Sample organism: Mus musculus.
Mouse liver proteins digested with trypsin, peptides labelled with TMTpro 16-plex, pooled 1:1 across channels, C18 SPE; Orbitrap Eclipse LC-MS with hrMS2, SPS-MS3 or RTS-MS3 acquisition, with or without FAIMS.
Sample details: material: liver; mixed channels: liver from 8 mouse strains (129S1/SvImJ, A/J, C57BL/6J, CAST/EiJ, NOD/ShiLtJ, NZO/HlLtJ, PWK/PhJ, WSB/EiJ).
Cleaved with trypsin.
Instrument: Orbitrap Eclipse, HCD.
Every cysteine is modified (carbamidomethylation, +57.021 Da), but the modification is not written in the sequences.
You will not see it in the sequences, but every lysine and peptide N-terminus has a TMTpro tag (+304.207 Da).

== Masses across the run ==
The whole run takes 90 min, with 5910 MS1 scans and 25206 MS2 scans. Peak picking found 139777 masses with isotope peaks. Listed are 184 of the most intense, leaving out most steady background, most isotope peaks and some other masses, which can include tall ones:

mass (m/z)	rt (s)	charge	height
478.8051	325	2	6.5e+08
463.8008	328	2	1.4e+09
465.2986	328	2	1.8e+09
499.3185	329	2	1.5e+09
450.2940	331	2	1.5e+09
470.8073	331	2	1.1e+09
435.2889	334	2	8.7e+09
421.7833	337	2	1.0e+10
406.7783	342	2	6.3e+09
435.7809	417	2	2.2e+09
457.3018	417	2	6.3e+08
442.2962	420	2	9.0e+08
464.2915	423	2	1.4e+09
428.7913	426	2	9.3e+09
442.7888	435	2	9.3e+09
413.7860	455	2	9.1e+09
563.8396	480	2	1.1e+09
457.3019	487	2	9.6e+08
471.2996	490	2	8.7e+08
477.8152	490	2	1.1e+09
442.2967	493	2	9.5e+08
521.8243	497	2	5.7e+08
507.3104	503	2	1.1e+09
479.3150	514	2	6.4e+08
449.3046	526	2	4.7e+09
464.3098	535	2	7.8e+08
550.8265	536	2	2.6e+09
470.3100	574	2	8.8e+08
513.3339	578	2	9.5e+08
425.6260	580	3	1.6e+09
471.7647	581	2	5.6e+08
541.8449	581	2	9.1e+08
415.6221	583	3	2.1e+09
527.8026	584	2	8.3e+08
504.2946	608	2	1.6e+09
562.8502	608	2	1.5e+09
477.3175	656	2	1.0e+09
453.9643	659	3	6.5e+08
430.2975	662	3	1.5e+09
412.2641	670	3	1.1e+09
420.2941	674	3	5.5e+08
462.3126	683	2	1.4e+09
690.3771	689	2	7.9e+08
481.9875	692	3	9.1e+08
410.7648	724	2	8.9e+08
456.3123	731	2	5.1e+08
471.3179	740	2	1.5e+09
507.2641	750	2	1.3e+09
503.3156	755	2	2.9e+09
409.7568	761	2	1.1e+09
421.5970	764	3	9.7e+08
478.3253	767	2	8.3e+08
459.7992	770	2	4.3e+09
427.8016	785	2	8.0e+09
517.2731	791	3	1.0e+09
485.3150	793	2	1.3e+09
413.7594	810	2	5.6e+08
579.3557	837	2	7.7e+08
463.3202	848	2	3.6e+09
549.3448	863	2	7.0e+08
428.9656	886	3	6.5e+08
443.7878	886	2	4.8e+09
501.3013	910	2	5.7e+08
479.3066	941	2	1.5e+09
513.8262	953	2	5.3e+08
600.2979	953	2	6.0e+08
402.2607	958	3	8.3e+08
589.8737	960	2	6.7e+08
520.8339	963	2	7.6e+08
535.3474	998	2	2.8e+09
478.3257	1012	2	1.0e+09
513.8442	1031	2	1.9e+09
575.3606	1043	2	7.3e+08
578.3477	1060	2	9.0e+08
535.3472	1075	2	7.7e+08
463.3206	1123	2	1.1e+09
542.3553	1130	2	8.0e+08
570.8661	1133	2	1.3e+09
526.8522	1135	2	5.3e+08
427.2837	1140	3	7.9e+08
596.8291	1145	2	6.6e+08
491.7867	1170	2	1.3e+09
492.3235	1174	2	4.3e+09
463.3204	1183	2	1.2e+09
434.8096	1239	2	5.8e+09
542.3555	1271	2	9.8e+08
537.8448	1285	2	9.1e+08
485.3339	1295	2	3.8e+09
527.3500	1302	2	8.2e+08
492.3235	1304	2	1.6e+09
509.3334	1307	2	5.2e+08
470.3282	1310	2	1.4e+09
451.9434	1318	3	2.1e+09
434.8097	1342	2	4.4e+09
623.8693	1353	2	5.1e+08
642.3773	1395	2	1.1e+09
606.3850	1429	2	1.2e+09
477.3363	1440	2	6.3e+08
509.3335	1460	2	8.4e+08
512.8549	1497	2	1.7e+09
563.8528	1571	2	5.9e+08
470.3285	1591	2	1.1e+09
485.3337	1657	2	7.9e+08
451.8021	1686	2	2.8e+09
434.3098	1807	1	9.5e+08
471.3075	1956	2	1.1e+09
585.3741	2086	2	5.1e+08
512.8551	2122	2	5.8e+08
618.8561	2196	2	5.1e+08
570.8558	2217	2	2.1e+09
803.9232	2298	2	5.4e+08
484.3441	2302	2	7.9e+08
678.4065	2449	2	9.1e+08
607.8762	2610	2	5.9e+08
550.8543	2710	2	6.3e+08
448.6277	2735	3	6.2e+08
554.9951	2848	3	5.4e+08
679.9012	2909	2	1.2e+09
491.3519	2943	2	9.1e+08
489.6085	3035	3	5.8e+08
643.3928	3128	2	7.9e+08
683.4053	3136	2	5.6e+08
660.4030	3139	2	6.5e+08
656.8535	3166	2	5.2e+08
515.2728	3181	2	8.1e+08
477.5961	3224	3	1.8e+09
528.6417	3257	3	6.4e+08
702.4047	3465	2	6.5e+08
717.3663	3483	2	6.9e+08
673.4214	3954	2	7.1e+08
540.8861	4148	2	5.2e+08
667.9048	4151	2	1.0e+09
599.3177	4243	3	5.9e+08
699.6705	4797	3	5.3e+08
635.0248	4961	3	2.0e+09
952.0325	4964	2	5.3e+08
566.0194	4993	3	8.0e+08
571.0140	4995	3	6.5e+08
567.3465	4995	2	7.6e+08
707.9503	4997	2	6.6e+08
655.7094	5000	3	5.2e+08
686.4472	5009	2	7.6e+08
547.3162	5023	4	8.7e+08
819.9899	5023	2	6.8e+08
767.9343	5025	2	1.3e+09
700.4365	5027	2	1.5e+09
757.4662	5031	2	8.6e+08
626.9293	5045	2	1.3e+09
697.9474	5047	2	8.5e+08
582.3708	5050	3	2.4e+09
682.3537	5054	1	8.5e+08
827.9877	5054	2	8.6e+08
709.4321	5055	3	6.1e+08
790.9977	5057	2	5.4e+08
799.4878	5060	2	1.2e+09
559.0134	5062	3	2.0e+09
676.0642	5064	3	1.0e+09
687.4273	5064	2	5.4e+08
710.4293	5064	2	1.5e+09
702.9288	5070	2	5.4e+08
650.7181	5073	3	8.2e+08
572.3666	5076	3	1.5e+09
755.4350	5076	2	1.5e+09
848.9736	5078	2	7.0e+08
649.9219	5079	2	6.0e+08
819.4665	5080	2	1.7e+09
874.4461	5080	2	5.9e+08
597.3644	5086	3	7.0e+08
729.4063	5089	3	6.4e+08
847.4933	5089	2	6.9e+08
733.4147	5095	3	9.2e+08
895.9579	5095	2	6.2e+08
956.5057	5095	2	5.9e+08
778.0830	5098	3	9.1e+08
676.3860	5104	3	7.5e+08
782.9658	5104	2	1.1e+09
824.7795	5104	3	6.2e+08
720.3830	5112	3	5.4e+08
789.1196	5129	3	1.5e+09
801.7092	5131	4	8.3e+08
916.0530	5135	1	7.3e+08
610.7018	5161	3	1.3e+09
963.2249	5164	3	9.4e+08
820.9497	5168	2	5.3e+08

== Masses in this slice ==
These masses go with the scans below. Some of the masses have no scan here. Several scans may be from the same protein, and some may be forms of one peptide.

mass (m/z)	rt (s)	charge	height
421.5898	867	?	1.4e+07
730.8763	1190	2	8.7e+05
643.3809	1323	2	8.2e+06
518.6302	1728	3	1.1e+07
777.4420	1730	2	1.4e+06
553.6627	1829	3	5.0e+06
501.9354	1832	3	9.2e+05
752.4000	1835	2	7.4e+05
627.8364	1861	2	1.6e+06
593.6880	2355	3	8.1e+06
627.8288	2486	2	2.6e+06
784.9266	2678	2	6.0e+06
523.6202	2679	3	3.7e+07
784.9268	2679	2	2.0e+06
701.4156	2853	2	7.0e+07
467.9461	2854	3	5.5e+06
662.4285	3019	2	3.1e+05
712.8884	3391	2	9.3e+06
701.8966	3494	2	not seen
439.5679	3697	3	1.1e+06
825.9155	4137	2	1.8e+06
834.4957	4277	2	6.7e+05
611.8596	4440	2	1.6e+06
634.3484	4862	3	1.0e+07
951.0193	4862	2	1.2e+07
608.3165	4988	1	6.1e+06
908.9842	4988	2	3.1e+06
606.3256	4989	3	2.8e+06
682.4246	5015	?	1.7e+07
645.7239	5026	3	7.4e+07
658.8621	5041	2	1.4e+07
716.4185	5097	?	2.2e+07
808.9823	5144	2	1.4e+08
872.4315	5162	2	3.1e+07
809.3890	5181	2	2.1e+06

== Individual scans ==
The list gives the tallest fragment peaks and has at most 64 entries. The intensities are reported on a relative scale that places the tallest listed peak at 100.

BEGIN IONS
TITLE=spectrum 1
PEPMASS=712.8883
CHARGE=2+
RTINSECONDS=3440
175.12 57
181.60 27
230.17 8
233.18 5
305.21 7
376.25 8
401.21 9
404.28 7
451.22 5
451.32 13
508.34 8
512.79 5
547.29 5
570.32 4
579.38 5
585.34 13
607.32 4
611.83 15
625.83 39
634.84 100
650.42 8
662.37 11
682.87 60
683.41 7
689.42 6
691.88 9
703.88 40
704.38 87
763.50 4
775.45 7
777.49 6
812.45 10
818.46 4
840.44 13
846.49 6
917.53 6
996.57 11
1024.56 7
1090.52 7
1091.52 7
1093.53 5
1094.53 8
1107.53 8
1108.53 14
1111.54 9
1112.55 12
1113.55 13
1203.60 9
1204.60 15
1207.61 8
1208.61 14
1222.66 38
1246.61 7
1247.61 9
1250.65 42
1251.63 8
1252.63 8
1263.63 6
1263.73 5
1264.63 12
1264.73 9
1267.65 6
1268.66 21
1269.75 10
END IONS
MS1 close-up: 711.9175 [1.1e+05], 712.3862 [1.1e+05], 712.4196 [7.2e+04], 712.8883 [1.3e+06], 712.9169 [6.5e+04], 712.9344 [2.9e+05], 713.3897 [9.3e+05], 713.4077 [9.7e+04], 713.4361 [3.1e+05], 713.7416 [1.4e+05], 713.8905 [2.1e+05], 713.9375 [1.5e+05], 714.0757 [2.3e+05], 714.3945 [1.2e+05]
Fragment ions: 175.12: y(1) +R, 401.21: y(3) +PE, 585.34: y(5) +LA, 376.25: b(1) +A, 689.42: b(4) +IAE, 840.44: b(5) +E(na), 1024.56: b(7) +LA, 1250.65: b(9) +PE, 812.45: a(5), 996.57: a(7), 1222.66: a(9), 703.88: precursor-H2O++, 704.38: precursor-NH3++, 305.21: whole tag
Hits:
1. AIAEELAPER and a sodium ion in place of a proton (+21.982 Da), position not fixed by the fragments 0.90
Source protein: Betaine--homocysteine S-methyltransferase 1 (Bhmt, O35490) (or a close relative)

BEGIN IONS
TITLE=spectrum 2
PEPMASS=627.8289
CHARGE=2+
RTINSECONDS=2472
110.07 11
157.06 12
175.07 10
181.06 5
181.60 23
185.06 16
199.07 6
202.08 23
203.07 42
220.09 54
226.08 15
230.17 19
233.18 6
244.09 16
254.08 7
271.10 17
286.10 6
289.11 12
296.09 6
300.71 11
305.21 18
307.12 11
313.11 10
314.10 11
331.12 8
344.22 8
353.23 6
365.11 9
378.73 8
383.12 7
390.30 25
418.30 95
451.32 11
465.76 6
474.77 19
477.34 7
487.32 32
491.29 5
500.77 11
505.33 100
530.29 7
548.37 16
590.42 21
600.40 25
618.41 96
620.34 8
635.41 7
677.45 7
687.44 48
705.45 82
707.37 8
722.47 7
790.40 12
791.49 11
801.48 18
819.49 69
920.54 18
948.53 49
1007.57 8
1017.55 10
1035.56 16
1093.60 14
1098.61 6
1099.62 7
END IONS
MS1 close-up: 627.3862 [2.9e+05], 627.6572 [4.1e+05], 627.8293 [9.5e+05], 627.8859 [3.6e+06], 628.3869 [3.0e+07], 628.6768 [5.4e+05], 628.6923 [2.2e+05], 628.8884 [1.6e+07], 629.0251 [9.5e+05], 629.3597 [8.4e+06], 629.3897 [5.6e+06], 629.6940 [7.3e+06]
Fragment ions: 220.09: y(2) +SN, 307.12: y(3) +S, 418.30: b(1) +I, 505.33: b(2) +S, 618.41: b(3) +L, 705.45: b(4) +S, 819.49: b(5) +N, 948.53: b(6) +E, 1035.56: b(7) +S, 202.08: y(2)-H2O, 203.07: y(2)-NH3, 289.11: y(3)-H2O, 487.32: b(2)-H2O, 600.40: b(3)-H2O, 687.44: b(4)-H2O, 801.48: b(5)-H2O, 1017.55: b(7)-H2O, 390.30: a(1), 477.34: a(2), 590.42: a(3), 677.45: a(4), 791.49: a(5), 920.54: a(6), 1007.57: a(7), 157.06: internal SS-H2O, 175.07: internal SS, 226.08: internal NE-H2O, 244.09: internal NE, 313.11: internal SNE-H2O, 331.12: internal SNE, 305.21: whole tag
Hits:
1. ISLSNESSN 0.99
Source protein: Glycogen phosphorylase, liver form (Pygl, Q9ET01)

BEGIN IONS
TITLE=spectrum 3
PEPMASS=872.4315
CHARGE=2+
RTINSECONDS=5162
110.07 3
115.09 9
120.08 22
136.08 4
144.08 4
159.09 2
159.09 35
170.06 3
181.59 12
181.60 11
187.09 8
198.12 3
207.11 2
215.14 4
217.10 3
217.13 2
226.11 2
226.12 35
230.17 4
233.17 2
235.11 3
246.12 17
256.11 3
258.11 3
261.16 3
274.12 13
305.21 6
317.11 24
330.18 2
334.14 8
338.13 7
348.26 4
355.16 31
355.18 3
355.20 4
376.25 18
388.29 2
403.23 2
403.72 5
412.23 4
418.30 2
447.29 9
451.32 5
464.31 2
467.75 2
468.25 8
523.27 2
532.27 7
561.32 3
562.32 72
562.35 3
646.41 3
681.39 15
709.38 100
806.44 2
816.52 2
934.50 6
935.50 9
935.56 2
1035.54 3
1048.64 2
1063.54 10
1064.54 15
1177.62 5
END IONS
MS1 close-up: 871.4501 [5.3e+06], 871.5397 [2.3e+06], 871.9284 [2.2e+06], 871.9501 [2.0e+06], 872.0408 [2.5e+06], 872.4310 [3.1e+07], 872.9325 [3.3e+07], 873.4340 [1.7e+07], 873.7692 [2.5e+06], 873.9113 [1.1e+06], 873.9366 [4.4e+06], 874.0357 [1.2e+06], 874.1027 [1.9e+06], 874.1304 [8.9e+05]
Fragment ions: 334.14: y(2) +WE, 376.25: b(1) +A, 447.29: b(2) +A, 562.32: b(3) +D, 709.38: b(4) +F, 806.44: b(5) +P, 934.50: b(6) +Q, 1063.54: b(7) +E, 348.26: a(1), 681.39: a(4), 1035.54: a(7), 198.12: internal PQ-CO, 207.11: internal FS-CO, 217.10: internal FS-H2O, 226.12: internal PQ, 233.17: internal LF-CO, 235.11: internal FS, 246.12: internal SW-CO, 256.11: internal SW-H2O, 258.11: internal QE, 261.16: internal LF, 274.12: internal SW, 355.16: internal PQE, 468.25: internal PQEL, 120.08: imm(F), 159.09: imm(W), 305.21: whole tag
Hits:
1. AADFPQELFSWE 0.99
Source protein: Sulfotransferase 2A8 (Sult2a8, Q8BGL3)

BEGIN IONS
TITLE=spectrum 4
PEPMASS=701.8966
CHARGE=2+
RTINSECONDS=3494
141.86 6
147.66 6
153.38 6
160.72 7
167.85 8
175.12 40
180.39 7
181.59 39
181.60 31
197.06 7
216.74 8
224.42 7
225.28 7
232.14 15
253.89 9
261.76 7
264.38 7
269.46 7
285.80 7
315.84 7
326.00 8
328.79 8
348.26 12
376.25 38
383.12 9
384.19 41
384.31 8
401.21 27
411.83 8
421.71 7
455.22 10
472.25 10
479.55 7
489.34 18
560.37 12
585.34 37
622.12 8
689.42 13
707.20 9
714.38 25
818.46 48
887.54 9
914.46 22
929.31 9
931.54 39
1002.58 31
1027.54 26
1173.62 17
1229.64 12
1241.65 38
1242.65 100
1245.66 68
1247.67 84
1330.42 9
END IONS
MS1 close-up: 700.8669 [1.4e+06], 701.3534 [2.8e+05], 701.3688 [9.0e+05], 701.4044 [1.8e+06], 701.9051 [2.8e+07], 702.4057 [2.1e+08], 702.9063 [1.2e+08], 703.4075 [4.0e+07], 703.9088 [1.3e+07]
Compared with scan 1, this peptide measures about 21.98 Da lighter. Shared peaks include that scan's b(1), b(4), y(1), y(3) and y(5). Shifted by that mass: that scan's b(5) to 818.46, b(7) to 1002.58.
Fragment ions: 175.12: y(1) +R, 401.21: y(3) +PE, 472.25: y(4) +A, 585.34: y(5) +L, 714.38: y(6) +E, 914.46: y(8) +AE, 1027.54: y(9) +I, 376.25: b(1) +A, 489.34: b(2) +I, 560.37: b(3) +A, 689.42: b(4) +E, 818.46: b(5) +E, 931.54: b(6) +L, 1002.58: b(7) +A, 384.19: y(3)-NH3, 455.22: y(4)-NH3, 348.26: a(1)
Hits:
1. AIAEELAPER 0.99
Source protein: Betaine--homocysteine S-methyltransferase 1 (Bhmt, O35490) (or a close relative)

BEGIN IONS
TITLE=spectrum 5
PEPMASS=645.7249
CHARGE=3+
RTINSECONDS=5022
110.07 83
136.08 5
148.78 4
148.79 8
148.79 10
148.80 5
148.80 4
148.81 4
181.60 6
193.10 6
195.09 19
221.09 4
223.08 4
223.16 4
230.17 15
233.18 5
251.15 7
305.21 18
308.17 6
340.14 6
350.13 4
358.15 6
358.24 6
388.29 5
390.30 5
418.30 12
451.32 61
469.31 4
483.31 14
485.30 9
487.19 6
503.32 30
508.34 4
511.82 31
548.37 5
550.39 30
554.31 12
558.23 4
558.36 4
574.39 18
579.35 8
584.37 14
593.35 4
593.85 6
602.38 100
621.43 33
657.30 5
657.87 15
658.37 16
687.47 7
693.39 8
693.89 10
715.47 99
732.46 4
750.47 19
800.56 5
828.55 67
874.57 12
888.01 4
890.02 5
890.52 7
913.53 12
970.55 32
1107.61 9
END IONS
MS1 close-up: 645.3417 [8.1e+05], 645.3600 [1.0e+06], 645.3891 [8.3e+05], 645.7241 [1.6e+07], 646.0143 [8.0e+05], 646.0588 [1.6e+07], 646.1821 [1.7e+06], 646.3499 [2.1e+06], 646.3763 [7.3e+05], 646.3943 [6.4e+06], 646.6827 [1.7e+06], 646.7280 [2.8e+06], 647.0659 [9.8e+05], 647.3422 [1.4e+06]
Fragment ions: 451.32: y(1) +K, 550.39: y(2) +V, 621.43: y(3) +A, 750.47: y(4) +E, 913.53: y(5) +Y, 970.55: y(6) +G, 1107.61: y(7) +H, 554.31: y(7)++, 503.32: b(2) +PT, 602.38: b(3) +V, 715.47: b(4) +I, 828.55: b(5) +L, 483.31: b(6)++ +H, 511.82: b(7)++ +G, 593.35: b(8)++ +Y, 657.87: b(9)++ +E, 693.39: b(10)++ +A, 732.46: y(4)-H2O, 485.30: b(2)-H2O, 584.37: b(3)-H2O, 574.39: a(3), 687.47: a(4), 800.56: a(5), 193.10: internal GY-CO, 195.09: internal HG, 221.09: internal GY, 223.16: internal LH-CO, 251.15: internal LH, 308.17: internal LHG, 350.13: internal GYE, 358.15: internal HGY, 487.19: internal HGYE, 110.07: imm(H), 136.08: imm(Y), 305.21: whole tag, 593.85: b(8)++ isotope, 658.37: b(9)++ isotope, 693.89: b(10)++ isotope
Hits:
1. PTVILHGYEAVK 0.99
Source protein: Cytochrome P450 2C29 (Cyp2c29, Q64458)

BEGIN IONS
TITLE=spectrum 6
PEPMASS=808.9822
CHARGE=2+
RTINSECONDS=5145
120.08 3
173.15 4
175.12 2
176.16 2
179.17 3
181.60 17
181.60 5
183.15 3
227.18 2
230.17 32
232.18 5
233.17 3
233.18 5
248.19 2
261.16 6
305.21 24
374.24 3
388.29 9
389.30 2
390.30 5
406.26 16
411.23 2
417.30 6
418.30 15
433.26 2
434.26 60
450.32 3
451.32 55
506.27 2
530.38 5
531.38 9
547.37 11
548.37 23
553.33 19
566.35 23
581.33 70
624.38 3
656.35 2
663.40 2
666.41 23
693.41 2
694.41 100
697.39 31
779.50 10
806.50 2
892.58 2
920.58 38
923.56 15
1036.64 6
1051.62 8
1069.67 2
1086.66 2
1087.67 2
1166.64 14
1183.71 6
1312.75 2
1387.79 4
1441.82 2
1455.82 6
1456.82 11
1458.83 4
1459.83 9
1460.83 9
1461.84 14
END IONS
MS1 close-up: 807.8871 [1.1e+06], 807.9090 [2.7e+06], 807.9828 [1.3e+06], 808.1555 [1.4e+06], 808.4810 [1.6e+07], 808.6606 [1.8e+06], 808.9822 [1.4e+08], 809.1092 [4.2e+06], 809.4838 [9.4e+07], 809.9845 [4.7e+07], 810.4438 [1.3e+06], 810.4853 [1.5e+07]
Fragment ions: 451.32: y(1) +K, 566.35: y(2) +D, 697.39: y(3) +M, 923.56: y(5) +IL, 1036.64: y(6) +L, 1183.71: y(7) +F, 434.26: b(1) +E, 581.33: b(2) +F, 694.41: b(3) +L, 920.58: b(5) +IL, 1051.62: b(6) +M, 1166.64: b(7) +D, 406.26: a(1), 553.33: a(2), 666.41: a(3), 892.58: a(5), 227.18: internal LI, 233.17: internal FL-CO, 261.16: internal FL, 374.24: internal FLI, 120.08: imm(F), 305.21: whole tag
Hits:
1. EFLILMDK 0.99
Source protein: Cytochrome P450 2C29 (Cyp2c29, Q64458)

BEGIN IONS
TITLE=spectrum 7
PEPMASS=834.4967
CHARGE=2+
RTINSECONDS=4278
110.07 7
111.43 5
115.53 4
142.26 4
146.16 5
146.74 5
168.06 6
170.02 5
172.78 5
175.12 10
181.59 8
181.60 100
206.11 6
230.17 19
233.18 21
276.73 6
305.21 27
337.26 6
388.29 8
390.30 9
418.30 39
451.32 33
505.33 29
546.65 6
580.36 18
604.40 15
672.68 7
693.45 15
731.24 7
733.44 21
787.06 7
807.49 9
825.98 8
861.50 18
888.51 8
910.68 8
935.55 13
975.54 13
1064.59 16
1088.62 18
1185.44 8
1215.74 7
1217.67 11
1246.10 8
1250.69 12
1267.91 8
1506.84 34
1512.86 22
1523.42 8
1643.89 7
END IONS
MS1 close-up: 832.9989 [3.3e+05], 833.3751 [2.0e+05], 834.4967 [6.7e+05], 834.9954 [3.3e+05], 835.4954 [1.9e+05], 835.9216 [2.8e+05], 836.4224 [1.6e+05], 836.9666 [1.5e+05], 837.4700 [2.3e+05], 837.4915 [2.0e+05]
Fragment ions: 451.32: y(1) +K, 580.36: y(2) +E, 693.45: y(3) +L, 807.49: y(4) +N, 935.55: y(5) +Q, 1064.59: y(6) +E, 1250.69: y(8) +SV, 418.30: b(1) +L, 505.33: b(2) +S, 604.40: b(3) +V, 733.44: b(4) +E, 861.50: b(5) +Q, 975.54: b(6) +N, 1088.62: b(7) +L, 1217.67: b(8) +E, 390.30: a(1), 825.98: precursor-NH3++, 305.21: whole tag
Hits:
1. LSVEQNLEK 0.99
Source protein: 7-alpha-hydroxycholest-4-en-3-one 12-alpha-hydroxylase (Cyp8b1, O88962)

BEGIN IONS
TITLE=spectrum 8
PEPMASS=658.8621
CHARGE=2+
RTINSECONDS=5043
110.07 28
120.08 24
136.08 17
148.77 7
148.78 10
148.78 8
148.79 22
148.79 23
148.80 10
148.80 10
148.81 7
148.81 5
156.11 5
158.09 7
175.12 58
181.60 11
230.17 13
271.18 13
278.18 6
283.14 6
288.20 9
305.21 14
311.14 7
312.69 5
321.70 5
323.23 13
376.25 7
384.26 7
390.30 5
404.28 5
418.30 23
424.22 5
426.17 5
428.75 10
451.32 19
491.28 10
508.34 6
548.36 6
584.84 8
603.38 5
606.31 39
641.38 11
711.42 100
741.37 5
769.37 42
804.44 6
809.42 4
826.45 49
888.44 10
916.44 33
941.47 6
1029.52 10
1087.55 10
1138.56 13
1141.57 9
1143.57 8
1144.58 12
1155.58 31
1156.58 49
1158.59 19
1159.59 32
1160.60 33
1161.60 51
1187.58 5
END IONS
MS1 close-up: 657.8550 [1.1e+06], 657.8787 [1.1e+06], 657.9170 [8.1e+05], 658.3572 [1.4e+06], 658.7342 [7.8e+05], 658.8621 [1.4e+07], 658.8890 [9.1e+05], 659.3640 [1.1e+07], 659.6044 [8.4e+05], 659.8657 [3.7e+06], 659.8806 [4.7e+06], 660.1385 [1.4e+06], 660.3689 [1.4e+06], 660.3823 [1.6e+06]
Fragment ions: 175.12: y(1) +R, 288.20: y(2) +L, 548.36: y(4) +FL, 711.42: y(5) +Y, 826.45: y(6) +D, 941.47: y(7) +D, 376.25: b(1) +A, 491.28: b(2) +D, 606.31: b(3) +D, 769.37: b(4) +Y, 916.44: b(5) +F, 1029.52: b(6) +L, 158.09: y(1)-NH3, 271.18: y(2)-NH3, 384.26: y(3)-NH3, 809.42: y(6)-NH3, 741.37: a(4), 888.44: a(5), 283.14: internal YF-CO, 311.14: internal YF, 424.22: internal YFL, 426.17: internal DYF, 120.08: imm(F), 136.08: imm(Y), 305.21: whole tag
Hits:
1. ADDYFLLR 0.99
Source protein: SEC14-like protein 4 (Sec14l4, Q8R0F9)

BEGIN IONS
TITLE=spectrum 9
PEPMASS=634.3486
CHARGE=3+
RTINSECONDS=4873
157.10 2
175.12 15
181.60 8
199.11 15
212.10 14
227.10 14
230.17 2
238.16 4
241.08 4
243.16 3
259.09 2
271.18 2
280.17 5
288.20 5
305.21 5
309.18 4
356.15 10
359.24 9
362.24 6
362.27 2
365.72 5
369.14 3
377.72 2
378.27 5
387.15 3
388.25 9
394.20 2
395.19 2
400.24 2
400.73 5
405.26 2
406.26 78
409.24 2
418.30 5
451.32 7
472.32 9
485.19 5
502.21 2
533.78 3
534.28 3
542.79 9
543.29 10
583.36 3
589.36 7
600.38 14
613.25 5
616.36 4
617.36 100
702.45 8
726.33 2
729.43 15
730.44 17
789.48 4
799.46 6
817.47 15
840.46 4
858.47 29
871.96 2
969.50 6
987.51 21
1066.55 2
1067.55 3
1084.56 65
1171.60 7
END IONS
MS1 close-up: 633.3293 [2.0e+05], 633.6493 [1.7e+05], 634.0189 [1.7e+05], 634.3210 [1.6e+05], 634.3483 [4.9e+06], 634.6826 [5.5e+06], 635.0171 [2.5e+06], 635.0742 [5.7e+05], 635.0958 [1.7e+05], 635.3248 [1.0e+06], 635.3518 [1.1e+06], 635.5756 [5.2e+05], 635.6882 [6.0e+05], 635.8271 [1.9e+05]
Fragment ions: 175.12: y(1) +R, 288.20: y(2) +L, 359.24: y(3) +A, 472.32: y(4) +L, 600.38: y(5) +Q, 729.43: y(6) +E, 858.47: y(7) +E, 987.51: y(8) +E, 1084.56: y(9) +P, 542.79: y(9)++, 1171.60: y(10) +S, 406.26: b(1) +T, 617.36: b(3) +PN, 730.44: b(4) +L, 817.47: b(5) +S, 271.18: y(2)-NH3, 583.36: y(5)-NH3, 840.46: y(7)-H2O, 969.50: y(8)-H2O, 1066.55: y(9)-H2O, 1067.55: y(9)-NH3, 533.78: y(9)-H2O++, 799.46: b(5)-H2O, 378.27: a(1), 589.36: a(3), 702.45: a(4), 789.48: a(5), 199.11: internal PE-CO, 212.10: internal PN, 227.10: internal PE, 241.08: internal EE-H2O, 259.09: internal EE, 356.15: internal PEE, 369.14: internal EEQ-H2O, 387.15: internal EEQ, 485.19: internal PEEE, 613.25: internal PEEEQ, 726.33: internal PEEEQL, 305.21: whole tag, 534.28: y(9)-H2O++ isotope, 543.29: y(9)++ isotope
Hits:
1. TPNLSPEEEQLALR 0.99
Source protein: Urocanate hydratase (Uroc1, Q8VC12)

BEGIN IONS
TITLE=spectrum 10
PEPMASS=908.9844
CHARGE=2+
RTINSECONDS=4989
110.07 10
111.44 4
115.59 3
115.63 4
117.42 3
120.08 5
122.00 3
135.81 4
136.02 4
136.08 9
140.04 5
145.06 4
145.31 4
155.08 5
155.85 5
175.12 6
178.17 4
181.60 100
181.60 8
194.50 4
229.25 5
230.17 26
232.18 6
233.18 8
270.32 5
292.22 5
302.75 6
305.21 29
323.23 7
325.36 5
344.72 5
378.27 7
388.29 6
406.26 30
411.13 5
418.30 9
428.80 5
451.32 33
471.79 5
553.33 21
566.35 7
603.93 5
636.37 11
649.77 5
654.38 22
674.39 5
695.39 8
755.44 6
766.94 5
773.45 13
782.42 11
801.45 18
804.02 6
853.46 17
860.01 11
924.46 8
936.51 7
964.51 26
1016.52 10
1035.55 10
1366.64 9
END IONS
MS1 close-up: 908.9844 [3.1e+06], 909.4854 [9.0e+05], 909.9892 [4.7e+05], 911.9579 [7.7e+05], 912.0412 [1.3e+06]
Fragment ions: 451.32: y(1) +K, 566.35: y(2) +D, 695.39: y(3) +E, 782.42: y(4) +S, 853.46: y(5) +A, 1016.52: y(6) +Y, 406.26: b(1) +T, 553.33: b(2) +F, 654.38: b(3) +T, 801.45: b(4) +F, 964.51: b(5) +Y, 1035.55: b(6) +A, 1366.64: b(9) +SED, 636.37: b(3)-H2O, 378.27: a(1), 773.45: a(4), 936.51: a(5), 120.08: imm(F), 136.08: imm(Y), 305.21: whole tag
Hits:
1. TFTFYASEDK 0.99
Source protein: Betaine--homocysteine S-methyltransferase 1 (Bhmt, O35490)

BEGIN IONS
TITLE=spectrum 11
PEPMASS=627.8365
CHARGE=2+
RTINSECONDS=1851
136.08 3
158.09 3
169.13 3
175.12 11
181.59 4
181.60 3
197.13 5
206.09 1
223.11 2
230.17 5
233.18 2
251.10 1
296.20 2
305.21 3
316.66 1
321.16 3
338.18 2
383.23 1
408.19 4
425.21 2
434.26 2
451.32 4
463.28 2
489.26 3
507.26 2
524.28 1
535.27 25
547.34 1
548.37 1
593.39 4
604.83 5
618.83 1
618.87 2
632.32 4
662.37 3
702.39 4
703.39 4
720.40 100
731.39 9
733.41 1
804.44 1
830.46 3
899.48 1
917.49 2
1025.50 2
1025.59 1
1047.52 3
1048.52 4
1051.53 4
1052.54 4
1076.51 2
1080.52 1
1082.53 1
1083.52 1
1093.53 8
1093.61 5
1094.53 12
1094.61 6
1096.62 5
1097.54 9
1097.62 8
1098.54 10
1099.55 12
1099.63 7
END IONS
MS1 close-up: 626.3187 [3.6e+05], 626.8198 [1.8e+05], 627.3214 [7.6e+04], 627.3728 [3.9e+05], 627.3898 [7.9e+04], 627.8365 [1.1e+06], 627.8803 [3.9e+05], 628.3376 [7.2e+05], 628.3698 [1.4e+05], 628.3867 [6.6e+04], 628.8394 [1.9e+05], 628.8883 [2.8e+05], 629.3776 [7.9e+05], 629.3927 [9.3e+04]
Fragment ions: 175.12: y(1) +R, 338.18: y(2) +Y, 425.21: y(3) +S, 524.28: y(4) +V, 720.40: y(6) +PV, 535.27: b(2) +S(fo)D, 632.32: b(3) +P, 731.39: b(4) +V, 830.46: b(5) +V, 917.49: b(6) +S, 158.09: y(1)-NH3, 321.16: y(2)-NH3, 408.19: y(3)-NH3, 702.39: y(6)-H2O, 899.48: b(6)-H2O, 703.39: a(4), 618.83: precursor-H2O++, 169.13: internal PV-CO, 197.13: internal PV, 223.11: internal SY-CO, 251.10: internal SY, 296.20: internal PVV, 383.23: internal PVVS, 136.08: imm(Y), 305.21: whole tag
Hits:
1. S(fo)DPVVSYR 0.90
Source protein: Elongation factor 2 (Eef2, P58252)

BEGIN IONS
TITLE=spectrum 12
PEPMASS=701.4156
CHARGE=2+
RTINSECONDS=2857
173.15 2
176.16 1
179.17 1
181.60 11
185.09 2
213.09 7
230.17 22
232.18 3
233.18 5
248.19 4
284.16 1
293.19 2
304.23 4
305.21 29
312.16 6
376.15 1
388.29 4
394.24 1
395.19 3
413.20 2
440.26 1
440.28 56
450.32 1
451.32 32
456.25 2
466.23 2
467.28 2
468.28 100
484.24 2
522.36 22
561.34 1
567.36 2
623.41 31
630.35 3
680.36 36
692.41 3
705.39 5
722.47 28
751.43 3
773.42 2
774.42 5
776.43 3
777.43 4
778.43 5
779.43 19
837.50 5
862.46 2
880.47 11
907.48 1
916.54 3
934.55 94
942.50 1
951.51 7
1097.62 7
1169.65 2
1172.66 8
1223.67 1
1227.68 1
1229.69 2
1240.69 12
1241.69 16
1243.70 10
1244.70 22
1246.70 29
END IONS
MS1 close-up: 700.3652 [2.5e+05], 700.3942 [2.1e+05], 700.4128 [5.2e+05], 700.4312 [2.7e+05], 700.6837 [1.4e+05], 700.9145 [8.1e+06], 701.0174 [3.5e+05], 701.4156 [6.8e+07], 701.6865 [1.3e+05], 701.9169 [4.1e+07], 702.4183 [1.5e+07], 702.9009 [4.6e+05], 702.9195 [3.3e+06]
Fragment ions: 451.32: y(1) +K, 522.36: y(2) +A, 623.41: y(3) +T, 722.47: y(4) +V, 837.50: y(5) +D, 934.55: y(6) +P, 468.28: b(1) +Y, 680.36: b(3) +PD, 779.43: b(4) +V, 880.47: b(5) +T, 951.51: b(6) +A, 916.54: y(6)-H2O, 862.46: b(5)-H2O, 440.28: a(1), 751.43: a(4), 692.41: precursor-H2O++, 185.09: internal PD-CO, 213.09: internal PD, 312.16: internal PDV, 413.20: internal PDVT, 484.24: internal PDVTA, 305.21: whole tag
Hits:
1. YPDVTAK 0.99
Source protein: Cytochrome P450 2C29 (Cyp2c29, Q64458) (or a close relative)

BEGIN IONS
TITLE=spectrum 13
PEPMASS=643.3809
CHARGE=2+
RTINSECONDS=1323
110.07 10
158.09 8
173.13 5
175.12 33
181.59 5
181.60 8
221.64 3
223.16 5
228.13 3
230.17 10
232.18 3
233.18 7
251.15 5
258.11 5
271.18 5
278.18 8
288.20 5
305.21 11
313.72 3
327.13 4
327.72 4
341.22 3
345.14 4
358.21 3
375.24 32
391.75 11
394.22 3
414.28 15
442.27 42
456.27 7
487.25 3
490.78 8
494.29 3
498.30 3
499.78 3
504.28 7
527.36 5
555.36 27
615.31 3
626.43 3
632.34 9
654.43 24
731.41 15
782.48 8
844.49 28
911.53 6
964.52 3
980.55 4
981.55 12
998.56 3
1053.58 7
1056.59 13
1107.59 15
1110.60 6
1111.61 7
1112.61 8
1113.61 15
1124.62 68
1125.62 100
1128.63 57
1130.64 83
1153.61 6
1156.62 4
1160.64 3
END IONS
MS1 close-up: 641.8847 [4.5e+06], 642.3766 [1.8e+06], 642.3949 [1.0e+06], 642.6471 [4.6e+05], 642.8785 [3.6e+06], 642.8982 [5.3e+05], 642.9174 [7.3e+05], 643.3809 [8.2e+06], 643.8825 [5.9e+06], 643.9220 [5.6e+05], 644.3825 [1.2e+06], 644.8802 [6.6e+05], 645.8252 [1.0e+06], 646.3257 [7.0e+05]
Fragment ions: 175.12: y(1) +R, 288.20: y(2) +L, 375.24: y(3) +S, 504.28: y(4) +E, 632.34: y(5) +Q, 731.41: y(6) +V, 844.49: y(7) +L, 442.27: b(1) +H, 555.36: b(2) +L, 654.43: b(3) +V, 782.48: b(4) +Q, 391.75: b(4)++, 911.53: b(5) +E, 456.27: b(5)++, 998.56: b(6) +S, 499.78: b(6)++, 158.09: y(1)-NH3, 271.18: y(2)-NH3, 358.21: y(3)-NH3, 487.25: y(4)-NH3, 615.31: y(5)-NH3, 980.55: b(6)-H2O, 490.78: b(6)-H2O++, 414.28: a(1), 527.36: a(2), 626.43: a(3), 228.13: internal VQ, 258.11: internal QE, 327.13: internal QES-H2O, 341.22: internal LVQ, 345.14: internal QES, 110.07: imm(H), 305.21: whole tag
Hits:
1. HLVQESLR 0.99
Source protein: Urocanate hydratase (Uroc1, Q8VC12)

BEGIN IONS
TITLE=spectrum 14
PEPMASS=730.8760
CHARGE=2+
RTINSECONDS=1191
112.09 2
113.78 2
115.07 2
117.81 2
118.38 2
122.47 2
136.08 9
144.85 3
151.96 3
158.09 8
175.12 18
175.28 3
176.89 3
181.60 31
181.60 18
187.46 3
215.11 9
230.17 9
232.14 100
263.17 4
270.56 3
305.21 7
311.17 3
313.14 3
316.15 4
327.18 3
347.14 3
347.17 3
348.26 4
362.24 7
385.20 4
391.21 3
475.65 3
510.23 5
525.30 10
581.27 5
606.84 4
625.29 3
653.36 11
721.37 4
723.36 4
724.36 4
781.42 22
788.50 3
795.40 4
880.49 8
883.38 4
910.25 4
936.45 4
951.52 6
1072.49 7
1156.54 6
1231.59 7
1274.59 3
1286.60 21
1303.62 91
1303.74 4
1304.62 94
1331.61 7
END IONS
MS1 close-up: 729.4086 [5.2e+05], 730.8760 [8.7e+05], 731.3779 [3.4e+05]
Fragment ions: 175.12: y(1) +R, 232.14: y(2) +G, 347.17: y(3) +D, 510.23: y(4) +Y, 581.27: y(5) +A, 936.45: y(8) +QQV, 362.24: b(1) +G, 525.30: b(2) +Y, 653.36: b(3) +Q, 781.42: b(4) +Q, 880.49: b(5) +V, 951.52: b(6) +A, 158.09: y(1)-NH3, 215.11: y(2)-NH3, 112.09: imm(R-NH3), 136.08: imm(Y), 305.21: whole tag
Hits:
1. GYQQVAYDGR 0.99
Source protein: a variant or close relative of MHC class I heavy chain maturation peptide H-2D(D) (H2-D1, Q6RJ38)

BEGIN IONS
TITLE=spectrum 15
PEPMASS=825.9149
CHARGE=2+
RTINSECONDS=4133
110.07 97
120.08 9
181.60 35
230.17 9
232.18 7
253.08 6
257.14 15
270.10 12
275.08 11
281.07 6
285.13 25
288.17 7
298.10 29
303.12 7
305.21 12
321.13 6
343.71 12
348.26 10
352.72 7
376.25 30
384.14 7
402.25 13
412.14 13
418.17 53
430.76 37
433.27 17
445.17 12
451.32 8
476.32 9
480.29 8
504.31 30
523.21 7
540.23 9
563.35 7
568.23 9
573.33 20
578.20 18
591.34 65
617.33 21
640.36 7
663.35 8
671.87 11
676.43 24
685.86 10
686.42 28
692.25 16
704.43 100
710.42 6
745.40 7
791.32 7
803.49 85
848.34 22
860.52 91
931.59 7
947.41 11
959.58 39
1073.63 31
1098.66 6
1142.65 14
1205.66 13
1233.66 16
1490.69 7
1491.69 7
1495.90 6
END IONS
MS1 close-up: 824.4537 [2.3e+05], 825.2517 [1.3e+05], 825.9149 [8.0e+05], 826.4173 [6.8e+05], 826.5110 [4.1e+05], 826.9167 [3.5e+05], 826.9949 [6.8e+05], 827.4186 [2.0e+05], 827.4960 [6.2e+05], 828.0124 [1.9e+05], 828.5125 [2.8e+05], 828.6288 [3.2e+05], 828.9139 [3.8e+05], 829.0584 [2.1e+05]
Fragment ions: 418.17: y(3) +HFD, 578.20: y(4) +C, 692.25: y(5) +N, 791.32: y(6) +V, 848.34: y(7) +G, 947.41: y(8) +V, 376.25: b(1) +A, 433.27: b(2) +G, 504.31: b(3) +A, 591.34: b(4) +S, 704.43: b(5) +I, 803.49: b(6) +V, 860.52: b(7) +G, 959.58: b(8) +V, 1073.63: b(9) +N, 1233.66: b(10) +C, 685.86: b(11)++ +H, 573.33: b(4)-H2O, 686.42: b(5)-H2O, 348.26: a(1), 476.32: a(3), 563.35: a(4), 676.43: a(5), 931.59: a(8), 1205.66: a(10), 257.14: internal HF-CO, 270.10: internal CH-CO, 275.08: internal NC, 285.13: internal HF, 298.10: internal CH, 412.14: internal NCH, 445.17: internal CHF, 110.07: imm(H), 120.08: imm(F), 305.21: whole tag
Hits:
1. AGASIVGVNCHFD 0.99
Source protein: Betaine--homocysteine S-methyltransferase 1 (Bhmt, O35490)

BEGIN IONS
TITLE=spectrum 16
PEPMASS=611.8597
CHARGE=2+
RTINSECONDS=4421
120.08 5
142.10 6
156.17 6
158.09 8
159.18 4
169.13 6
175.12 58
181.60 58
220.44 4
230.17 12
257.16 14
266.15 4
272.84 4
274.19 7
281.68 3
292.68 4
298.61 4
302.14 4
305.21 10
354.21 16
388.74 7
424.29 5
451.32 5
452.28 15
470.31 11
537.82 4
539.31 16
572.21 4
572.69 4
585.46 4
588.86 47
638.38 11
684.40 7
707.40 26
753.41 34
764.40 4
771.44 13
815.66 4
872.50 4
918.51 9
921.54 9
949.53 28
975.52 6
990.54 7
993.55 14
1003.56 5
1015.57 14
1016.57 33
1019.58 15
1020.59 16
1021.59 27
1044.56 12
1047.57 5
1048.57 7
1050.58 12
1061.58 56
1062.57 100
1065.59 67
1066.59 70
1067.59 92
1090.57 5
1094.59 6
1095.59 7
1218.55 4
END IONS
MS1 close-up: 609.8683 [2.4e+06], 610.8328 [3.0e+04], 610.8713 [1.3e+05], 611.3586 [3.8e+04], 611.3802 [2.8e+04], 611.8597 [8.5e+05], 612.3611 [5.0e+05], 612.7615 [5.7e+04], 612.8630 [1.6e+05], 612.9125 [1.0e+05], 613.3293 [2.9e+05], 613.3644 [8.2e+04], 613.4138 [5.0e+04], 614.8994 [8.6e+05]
Fragment ions: 175.12: y(1) +R, 274.19: y(2) +V, 470.31: y(4) +PV, 684.40: y(6) +VS(fo), 771.44: y(7) +S, 452.28: b(1) +F, 539.31: b(2) +S, 638.38: b(3) +V, 753.41: b(4) +S(fo), 949.53: b(6) +PV, 158.09: y(1)-NH3, 257.16: y(2)-NH3, 424.29: a(1), 921.54: a(6), 302.14: internal SVS(fo), 120.08: imm(F), 305.21: whole tag
Hits:
1. FSVS(fo)PVVR 0.90
Source protein: Elongation factor 2 (Eef2, P58252)

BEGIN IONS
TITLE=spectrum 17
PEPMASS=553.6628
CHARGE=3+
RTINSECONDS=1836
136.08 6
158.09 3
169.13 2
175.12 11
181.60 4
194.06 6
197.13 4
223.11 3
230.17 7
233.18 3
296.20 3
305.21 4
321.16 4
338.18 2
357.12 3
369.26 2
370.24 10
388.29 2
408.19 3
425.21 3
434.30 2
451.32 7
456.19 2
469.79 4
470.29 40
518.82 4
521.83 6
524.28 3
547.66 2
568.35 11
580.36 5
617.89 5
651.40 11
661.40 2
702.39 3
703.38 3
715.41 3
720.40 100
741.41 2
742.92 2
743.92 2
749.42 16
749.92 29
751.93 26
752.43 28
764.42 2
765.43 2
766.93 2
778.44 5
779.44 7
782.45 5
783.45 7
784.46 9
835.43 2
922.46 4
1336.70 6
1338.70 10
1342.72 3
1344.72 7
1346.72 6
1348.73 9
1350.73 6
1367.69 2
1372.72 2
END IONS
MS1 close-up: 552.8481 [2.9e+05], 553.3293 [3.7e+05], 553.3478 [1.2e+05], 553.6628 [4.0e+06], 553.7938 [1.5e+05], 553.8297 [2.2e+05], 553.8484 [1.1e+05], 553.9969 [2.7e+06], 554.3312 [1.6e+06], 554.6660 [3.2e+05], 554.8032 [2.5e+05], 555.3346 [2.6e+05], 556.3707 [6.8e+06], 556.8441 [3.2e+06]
Relative to scan 11, the neutral mass is about 404.31 Da heavier. Recurring here: that scan's y(1), y(2), y(3), y(4) and y(6).
Fragment ions: 175.12: y(1) +R, 338.18: y(2) +Y, 425.21: y(3) +S, 524.28: y(4) +V, 720.40: y(6) +PV, 835.43: y(7) +D, 922.46: y(8) +S, 369.26: b(1)++ +K, 470.29: b(3)++ +SD, 518.82: b(4)++ +P, 568.35: b(5)++ +V, 617.89: b(6)++ +V, 661.40: b(7)++ +S, 158.09: y(1)-NH3, 321.16: y(2)-NH3, 408.19: y(3)-NH3, 702.39: y(6)-H2O, 703.38: y(6)-NH3, 547.66: precursor-H2O+++, 169.13: internal PV-CO, 197.13: internal PV, 296.20: internal PVV, 136.08: imm(Y), 305.21: whole tag
Hits:
1. KSDPVVSYR 0.99
Source protein: Elongation factor 2 (Eef2, P58252)

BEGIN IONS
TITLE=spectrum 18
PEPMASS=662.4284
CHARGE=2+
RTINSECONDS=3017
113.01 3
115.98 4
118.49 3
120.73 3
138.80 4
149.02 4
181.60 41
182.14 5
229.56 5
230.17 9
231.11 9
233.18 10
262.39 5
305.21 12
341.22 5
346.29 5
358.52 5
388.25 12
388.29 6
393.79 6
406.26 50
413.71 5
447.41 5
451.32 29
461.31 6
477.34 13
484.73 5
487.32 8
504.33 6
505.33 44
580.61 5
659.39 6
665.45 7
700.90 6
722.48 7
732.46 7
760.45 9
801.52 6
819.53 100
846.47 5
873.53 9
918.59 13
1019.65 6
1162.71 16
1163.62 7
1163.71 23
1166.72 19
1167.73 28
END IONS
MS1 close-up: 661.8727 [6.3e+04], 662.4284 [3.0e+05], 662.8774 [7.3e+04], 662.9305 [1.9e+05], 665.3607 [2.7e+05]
Fragment ions: 451.32: y(1) +K, 665.45: y(3) +TL, 722.48: y(4) +G, 819.53: y(5) +P, 918.59: y(6) +V, 406.26: b(1) +T, 505.33: b(2) +V, 760.45: b(5) +PGT, 873.53: b(6) +L, 801.52: y(5)-H2O, 487.32: b(2)-H2O, 477.34: a(2), 732.46: a(5), 305.21: whole tag
Hits:
1. TVPGTLK 0.99
Source protein: Large ribosomal subunit protein uL30 (Rpl7, P14148)

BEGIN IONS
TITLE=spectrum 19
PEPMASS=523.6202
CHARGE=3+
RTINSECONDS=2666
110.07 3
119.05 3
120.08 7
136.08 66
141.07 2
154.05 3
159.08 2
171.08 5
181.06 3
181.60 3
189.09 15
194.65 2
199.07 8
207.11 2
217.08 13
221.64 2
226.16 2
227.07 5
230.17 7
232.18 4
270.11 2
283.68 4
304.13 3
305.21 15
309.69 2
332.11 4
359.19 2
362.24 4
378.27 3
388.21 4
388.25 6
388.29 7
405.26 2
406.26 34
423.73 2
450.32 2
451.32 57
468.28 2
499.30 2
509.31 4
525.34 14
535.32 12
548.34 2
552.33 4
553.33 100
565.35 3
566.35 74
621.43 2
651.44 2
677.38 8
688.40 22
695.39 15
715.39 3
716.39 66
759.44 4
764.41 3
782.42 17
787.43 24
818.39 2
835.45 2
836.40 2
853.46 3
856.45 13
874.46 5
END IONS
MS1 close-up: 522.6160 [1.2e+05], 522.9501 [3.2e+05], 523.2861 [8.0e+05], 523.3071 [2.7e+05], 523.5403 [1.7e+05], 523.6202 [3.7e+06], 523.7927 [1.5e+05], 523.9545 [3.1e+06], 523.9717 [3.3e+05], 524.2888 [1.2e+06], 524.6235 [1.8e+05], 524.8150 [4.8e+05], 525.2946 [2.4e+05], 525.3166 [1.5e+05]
Against scan 10, the neutral mass is about 248.12 Da lighter. The peaks in common include that scan's b(1), b(2), y(1), y(2), y(3), y(4) and y(5). Moved by the same mass: that scan's b(5) to 716.39 (b(3) here), b(6) to 787.43 (b(4) here).
Fragment ions: 451.32: y(1) +K, 226.16: y(1)++, 566.35: y(2) +D, 283.68: y(2)++, 695.39: y(3) +E, 782.42: y(4) +S, 853.46: y(5) +A, 406.26: b(1) +T, 553.33: b(2) +F, 716.39: b(3) +Y, 787.43: b(4) +A, 874.46: b(5) +S, 548.34: y(2)-H2O, 677.38: y(3)-H2O, 764.41: y(4)-H2O, 835.45: y(5)-H2O, 535.32: b(2)-H2O, 856.45: b(5)-H2O, 378.27: a(1), 525.34: a(2), 688.40: a(3), 759.44: a(4), 141.07: internal AS-H2O, 159.08: internal AS, 189.09: internal SE-CO, 199.07: internal SE-H2O, 217.08: internal SE, 332.11: internal SED, 120.08: imm(F), 136.08: imm(Y), 305.21: whole tag
Hits:
1. TFYASEDK 0.99
Source protein: Betaine--homocysteine S-methyltransferase 1 (Bhmt, O35490)

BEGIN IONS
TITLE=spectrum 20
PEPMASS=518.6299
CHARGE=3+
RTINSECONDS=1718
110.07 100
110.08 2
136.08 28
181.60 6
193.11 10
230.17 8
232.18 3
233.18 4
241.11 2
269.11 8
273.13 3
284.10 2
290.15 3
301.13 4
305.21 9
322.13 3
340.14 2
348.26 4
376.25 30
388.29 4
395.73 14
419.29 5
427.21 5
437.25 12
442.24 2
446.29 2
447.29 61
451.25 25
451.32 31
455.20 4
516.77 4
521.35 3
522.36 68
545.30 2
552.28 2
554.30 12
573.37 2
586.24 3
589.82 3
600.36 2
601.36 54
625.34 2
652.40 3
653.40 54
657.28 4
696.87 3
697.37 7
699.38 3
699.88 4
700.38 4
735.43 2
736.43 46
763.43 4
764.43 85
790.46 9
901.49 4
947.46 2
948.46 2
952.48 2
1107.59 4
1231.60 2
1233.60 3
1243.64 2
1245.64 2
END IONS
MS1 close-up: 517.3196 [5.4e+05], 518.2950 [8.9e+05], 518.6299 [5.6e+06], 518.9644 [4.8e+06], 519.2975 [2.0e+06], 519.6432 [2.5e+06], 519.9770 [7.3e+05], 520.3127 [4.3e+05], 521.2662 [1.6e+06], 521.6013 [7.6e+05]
Fragment ions: 451.32: y(1) +K, 522.36: y(2) +A, 653.40: y(3) +M, 790.46: y(4) +H, 395.73: y(4)++, 1107.59: y(7) +PGY, 554.30: y(7)++, 589.82: y(8)++ +A, 376.25: b(1) +A, 447.29: b(2) +A, 601.36: b(4) +PG, 764.43: b(5) +Y, 901.49: b(6) +H, 451.25: b(6)++, 516.77: b(7)++ +M, 552.28: b(8)++ +A, 442.24: b(6)-H2O++, 348.26: a(1), 419.29: a(2), 573.37: a(4), 736.43: a(5), 241.11: internal HM-CO, 269.11: internal HM, 273.13: internal YH-CO, 301.13: internal YH, 340.14: internal HMA, 455.20: internal PGYH, 586.24: internal PGYHM, 657.28: internal PGYHMA, 110.07: imm(H), 136.08: imm(Y), 305.21: whole tag
Hits:
1. AAPGYHMAK 0.99
Source protein: Glycogen phosphorylase, liver form (Pygl, Q9ET01) (or a close relative)

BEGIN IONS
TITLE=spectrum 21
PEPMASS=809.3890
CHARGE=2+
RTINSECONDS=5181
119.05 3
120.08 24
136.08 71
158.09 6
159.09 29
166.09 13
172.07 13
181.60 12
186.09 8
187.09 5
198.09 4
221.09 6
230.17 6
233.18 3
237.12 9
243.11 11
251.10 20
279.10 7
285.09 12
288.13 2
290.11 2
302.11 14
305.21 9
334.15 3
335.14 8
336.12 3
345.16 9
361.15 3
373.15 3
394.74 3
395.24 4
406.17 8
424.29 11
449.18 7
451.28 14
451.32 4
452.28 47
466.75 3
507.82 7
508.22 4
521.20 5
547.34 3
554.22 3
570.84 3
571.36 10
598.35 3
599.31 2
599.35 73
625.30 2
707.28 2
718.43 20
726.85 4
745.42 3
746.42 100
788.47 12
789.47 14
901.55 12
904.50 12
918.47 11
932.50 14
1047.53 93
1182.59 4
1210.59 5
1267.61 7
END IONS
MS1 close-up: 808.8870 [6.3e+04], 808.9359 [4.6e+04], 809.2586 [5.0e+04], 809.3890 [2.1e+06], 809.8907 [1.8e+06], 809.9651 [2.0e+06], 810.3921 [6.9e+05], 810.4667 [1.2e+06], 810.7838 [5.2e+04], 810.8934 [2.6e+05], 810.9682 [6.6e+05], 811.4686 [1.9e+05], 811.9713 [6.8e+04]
Fragment ions: 166.09: y(1) +F, 237.12: y(2) +A, 452.28: b(1) +F, 599.35: b(2) +F, 746.42: b(3) +F, 932.50: b(4) +W, 1047.53: b(5) +D, 1210.59: b(6) +Y, 1267.61: b(7) +G, 554.22: y(5)-NH3, 424.29: a(1), 571.36: a(2), 718.43: a(3), 904.50: a(4), 1182.59: a(6), 158.09: internal NA-CO, 172.07: internal GN, 186.09: internal NA, 221.09: internal YG, 243.11: internal GNA, 251.10: internal DY-CO, 279.10: internal DY, 302.11: internal WD, 334.15: internal FW, 335.14: internal YGN, 336.12: internal DYG, 406.17: internal YGNA, 449.18: internal FWD, 120.08: imm(F), 136.08: imm(Y), 159.09: imm(W), 305.21: whole tag
Hits:
1. FFFWDYGNAF 0.99
Source protein: Urocanate hydratase (Uroc1, Q8VC12)

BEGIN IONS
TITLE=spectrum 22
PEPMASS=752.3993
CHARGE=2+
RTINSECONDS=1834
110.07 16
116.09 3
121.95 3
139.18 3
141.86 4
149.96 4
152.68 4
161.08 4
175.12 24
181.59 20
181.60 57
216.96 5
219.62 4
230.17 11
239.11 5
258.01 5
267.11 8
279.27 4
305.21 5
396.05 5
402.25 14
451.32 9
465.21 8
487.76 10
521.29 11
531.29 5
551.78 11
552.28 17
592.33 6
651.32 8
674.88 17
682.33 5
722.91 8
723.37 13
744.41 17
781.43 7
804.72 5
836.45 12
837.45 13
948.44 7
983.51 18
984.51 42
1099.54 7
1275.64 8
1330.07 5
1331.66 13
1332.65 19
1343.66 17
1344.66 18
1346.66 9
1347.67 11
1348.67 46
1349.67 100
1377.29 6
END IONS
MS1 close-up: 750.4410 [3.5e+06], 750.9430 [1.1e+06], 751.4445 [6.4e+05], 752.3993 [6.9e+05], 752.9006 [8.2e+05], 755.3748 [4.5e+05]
Fragment ions: 175.12: y(1) +R, 781.43: y(7), 983.51: y(9) +AM, 521.29: b(2) +ES, 592.33: b(3) +A, 723.37: b(4) +M, 836.45: b(5) +L, 651.32: y(6)-NH3, 110.07: imm(H), 305.21: whole tag
Hits:
1. ESAMLGAHLDR 0.99
Source protein: Transmembrane protein 74 (Tmem74, Q8BQU7)

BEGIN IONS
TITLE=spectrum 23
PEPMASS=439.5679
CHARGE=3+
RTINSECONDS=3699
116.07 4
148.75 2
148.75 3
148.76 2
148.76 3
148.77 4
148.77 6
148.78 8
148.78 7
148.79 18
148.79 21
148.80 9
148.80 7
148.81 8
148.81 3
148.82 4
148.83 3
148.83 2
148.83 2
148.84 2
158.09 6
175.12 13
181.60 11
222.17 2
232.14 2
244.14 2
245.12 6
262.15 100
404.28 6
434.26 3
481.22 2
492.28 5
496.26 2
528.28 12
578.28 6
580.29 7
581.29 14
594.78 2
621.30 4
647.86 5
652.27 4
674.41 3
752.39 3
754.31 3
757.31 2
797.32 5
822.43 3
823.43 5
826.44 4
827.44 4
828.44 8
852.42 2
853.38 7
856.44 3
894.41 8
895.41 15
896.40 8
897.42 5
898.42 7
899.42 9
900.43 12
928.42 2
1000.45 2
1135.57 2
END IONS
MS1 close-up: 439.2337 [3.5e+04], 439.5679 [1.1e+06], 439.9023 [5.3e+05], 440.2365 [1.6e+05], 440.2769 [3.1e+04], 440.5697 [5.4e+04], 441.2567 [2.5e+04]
Fragment ions: no ion series assigned
Hits: no confident match

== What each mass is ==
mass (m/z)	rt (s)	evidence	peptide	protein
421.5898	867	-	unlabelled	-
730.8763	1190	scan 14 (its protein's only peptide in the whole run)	GYQQVAYDGR	a variant or close relative of H2-D1 (rests on one peptide)
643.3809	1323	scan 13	HLVQESLR	Uroc1
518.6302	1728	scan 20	AAPGYHMAK	Pygl (or a close relative)
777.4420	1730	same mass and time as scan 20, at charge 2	AAPGYHMAK	Pygl (or a close relative)
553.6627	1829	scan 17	KSDPVVSYR	Eef2
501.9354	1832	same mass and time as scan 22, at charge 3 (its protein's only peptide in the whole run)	ESAMLGAHLDR	Tmem74 (rests on one peptide)
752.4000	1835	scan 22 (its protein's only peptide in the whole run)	ESAMLGAHLDR	Tmem74 (rests on one peptide)
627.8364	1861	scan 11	S(fo)DPVVSYR	Eef2
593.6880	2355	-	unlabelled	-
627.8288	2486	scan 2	ISLSNESSN	Pygl
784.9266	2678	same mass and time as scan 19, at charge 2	TFYASEDK	Bhmt
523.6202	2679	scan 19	TFYASEDK	Bhmt
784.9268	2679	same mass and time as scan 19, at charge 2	TFYASEDK	Bhmt
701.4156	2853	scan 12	YPDVTAK	Cyp2c29 (or a close relative)
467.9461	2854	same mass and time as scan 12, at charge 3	YPDVTAK	Cyp2c29 (or a close relative)
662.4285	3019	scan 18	TVPGTLK	Rpl7
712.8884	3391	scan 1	AIAEELAPER + a sodium ion in place of a proton (+21.982 Da) (site open)	Bhmt (or a close relative)
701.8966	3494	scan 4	AIAEELAPER	Bhmt (or a close relative)
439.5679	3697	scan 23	unlabelled	-
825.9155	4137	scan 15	AGASIVGVNCHFD	Bhmt
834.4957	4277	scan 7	LSVEQNLEK	Cyp8b1
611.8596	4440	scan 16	FSVS(fo)PVVR	Eef2
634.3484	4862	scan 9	TPNLSPEEEQLALR	Uroc1
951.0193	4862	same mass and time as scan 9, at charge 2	TPNLSPEEEQLALR	Uroc1
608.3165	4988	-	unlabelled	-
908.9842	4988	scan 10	TFTFYASEDK	Bhmt
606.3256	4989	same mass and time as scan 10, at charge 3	TFTFYASEDK	Bhmt
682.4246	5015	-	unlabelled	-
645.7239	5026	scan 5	PTVILHGYEAVK	Cyp2c29
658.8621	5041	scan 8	ADDYFLLR	Sec14l4
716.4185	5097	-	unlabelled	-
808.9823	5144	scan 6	EFLILMDK	Cyp2c29
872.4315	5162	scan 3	AADFPQELFSWE	Sult2a8
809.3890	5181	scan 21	FFFWDYGNAF	Uroc1

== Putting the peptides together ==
- Scans 1, 4, 10, 15 and 19: 4 peptides of Betaine--homocysteine S-methyltransferase 1 (Bhmt, O35490). These scans cover residues 73-82, 208-220 and 309-318 of its 407 residues. 1 of the peptides could also come from a close relative.
- Scans 2 and 20: 2 peptides of Glycogen phosphorylase, liver form (Pygl, Q9ET01). These scans cover residues 610-618 and 835-843 of its 850 residues. 1 of the peptides could also come from a close relative.
- Scans 5, 6 and 12: 3 peptides of Cytochrome P450 2C29 (Cyp2c29, Q64458). These scans cover residues 73-84, 193-200 and 316-322 of its 490 residues. 1 of the peptides could also come from a close relative.
- Scans 9, 13 and 21: 3 peptides of Urocanate hydratase (Uroc1, Q8VC12). These scans cover residues 33-46, 377-384 and 398-407 of its 676 residues.
- Scans 11, 16 and 17: 3 peptides of Elongation factor 2 (Eef2, P58252). These scans cover residues 499-506 and 572-580 of its 858 residues.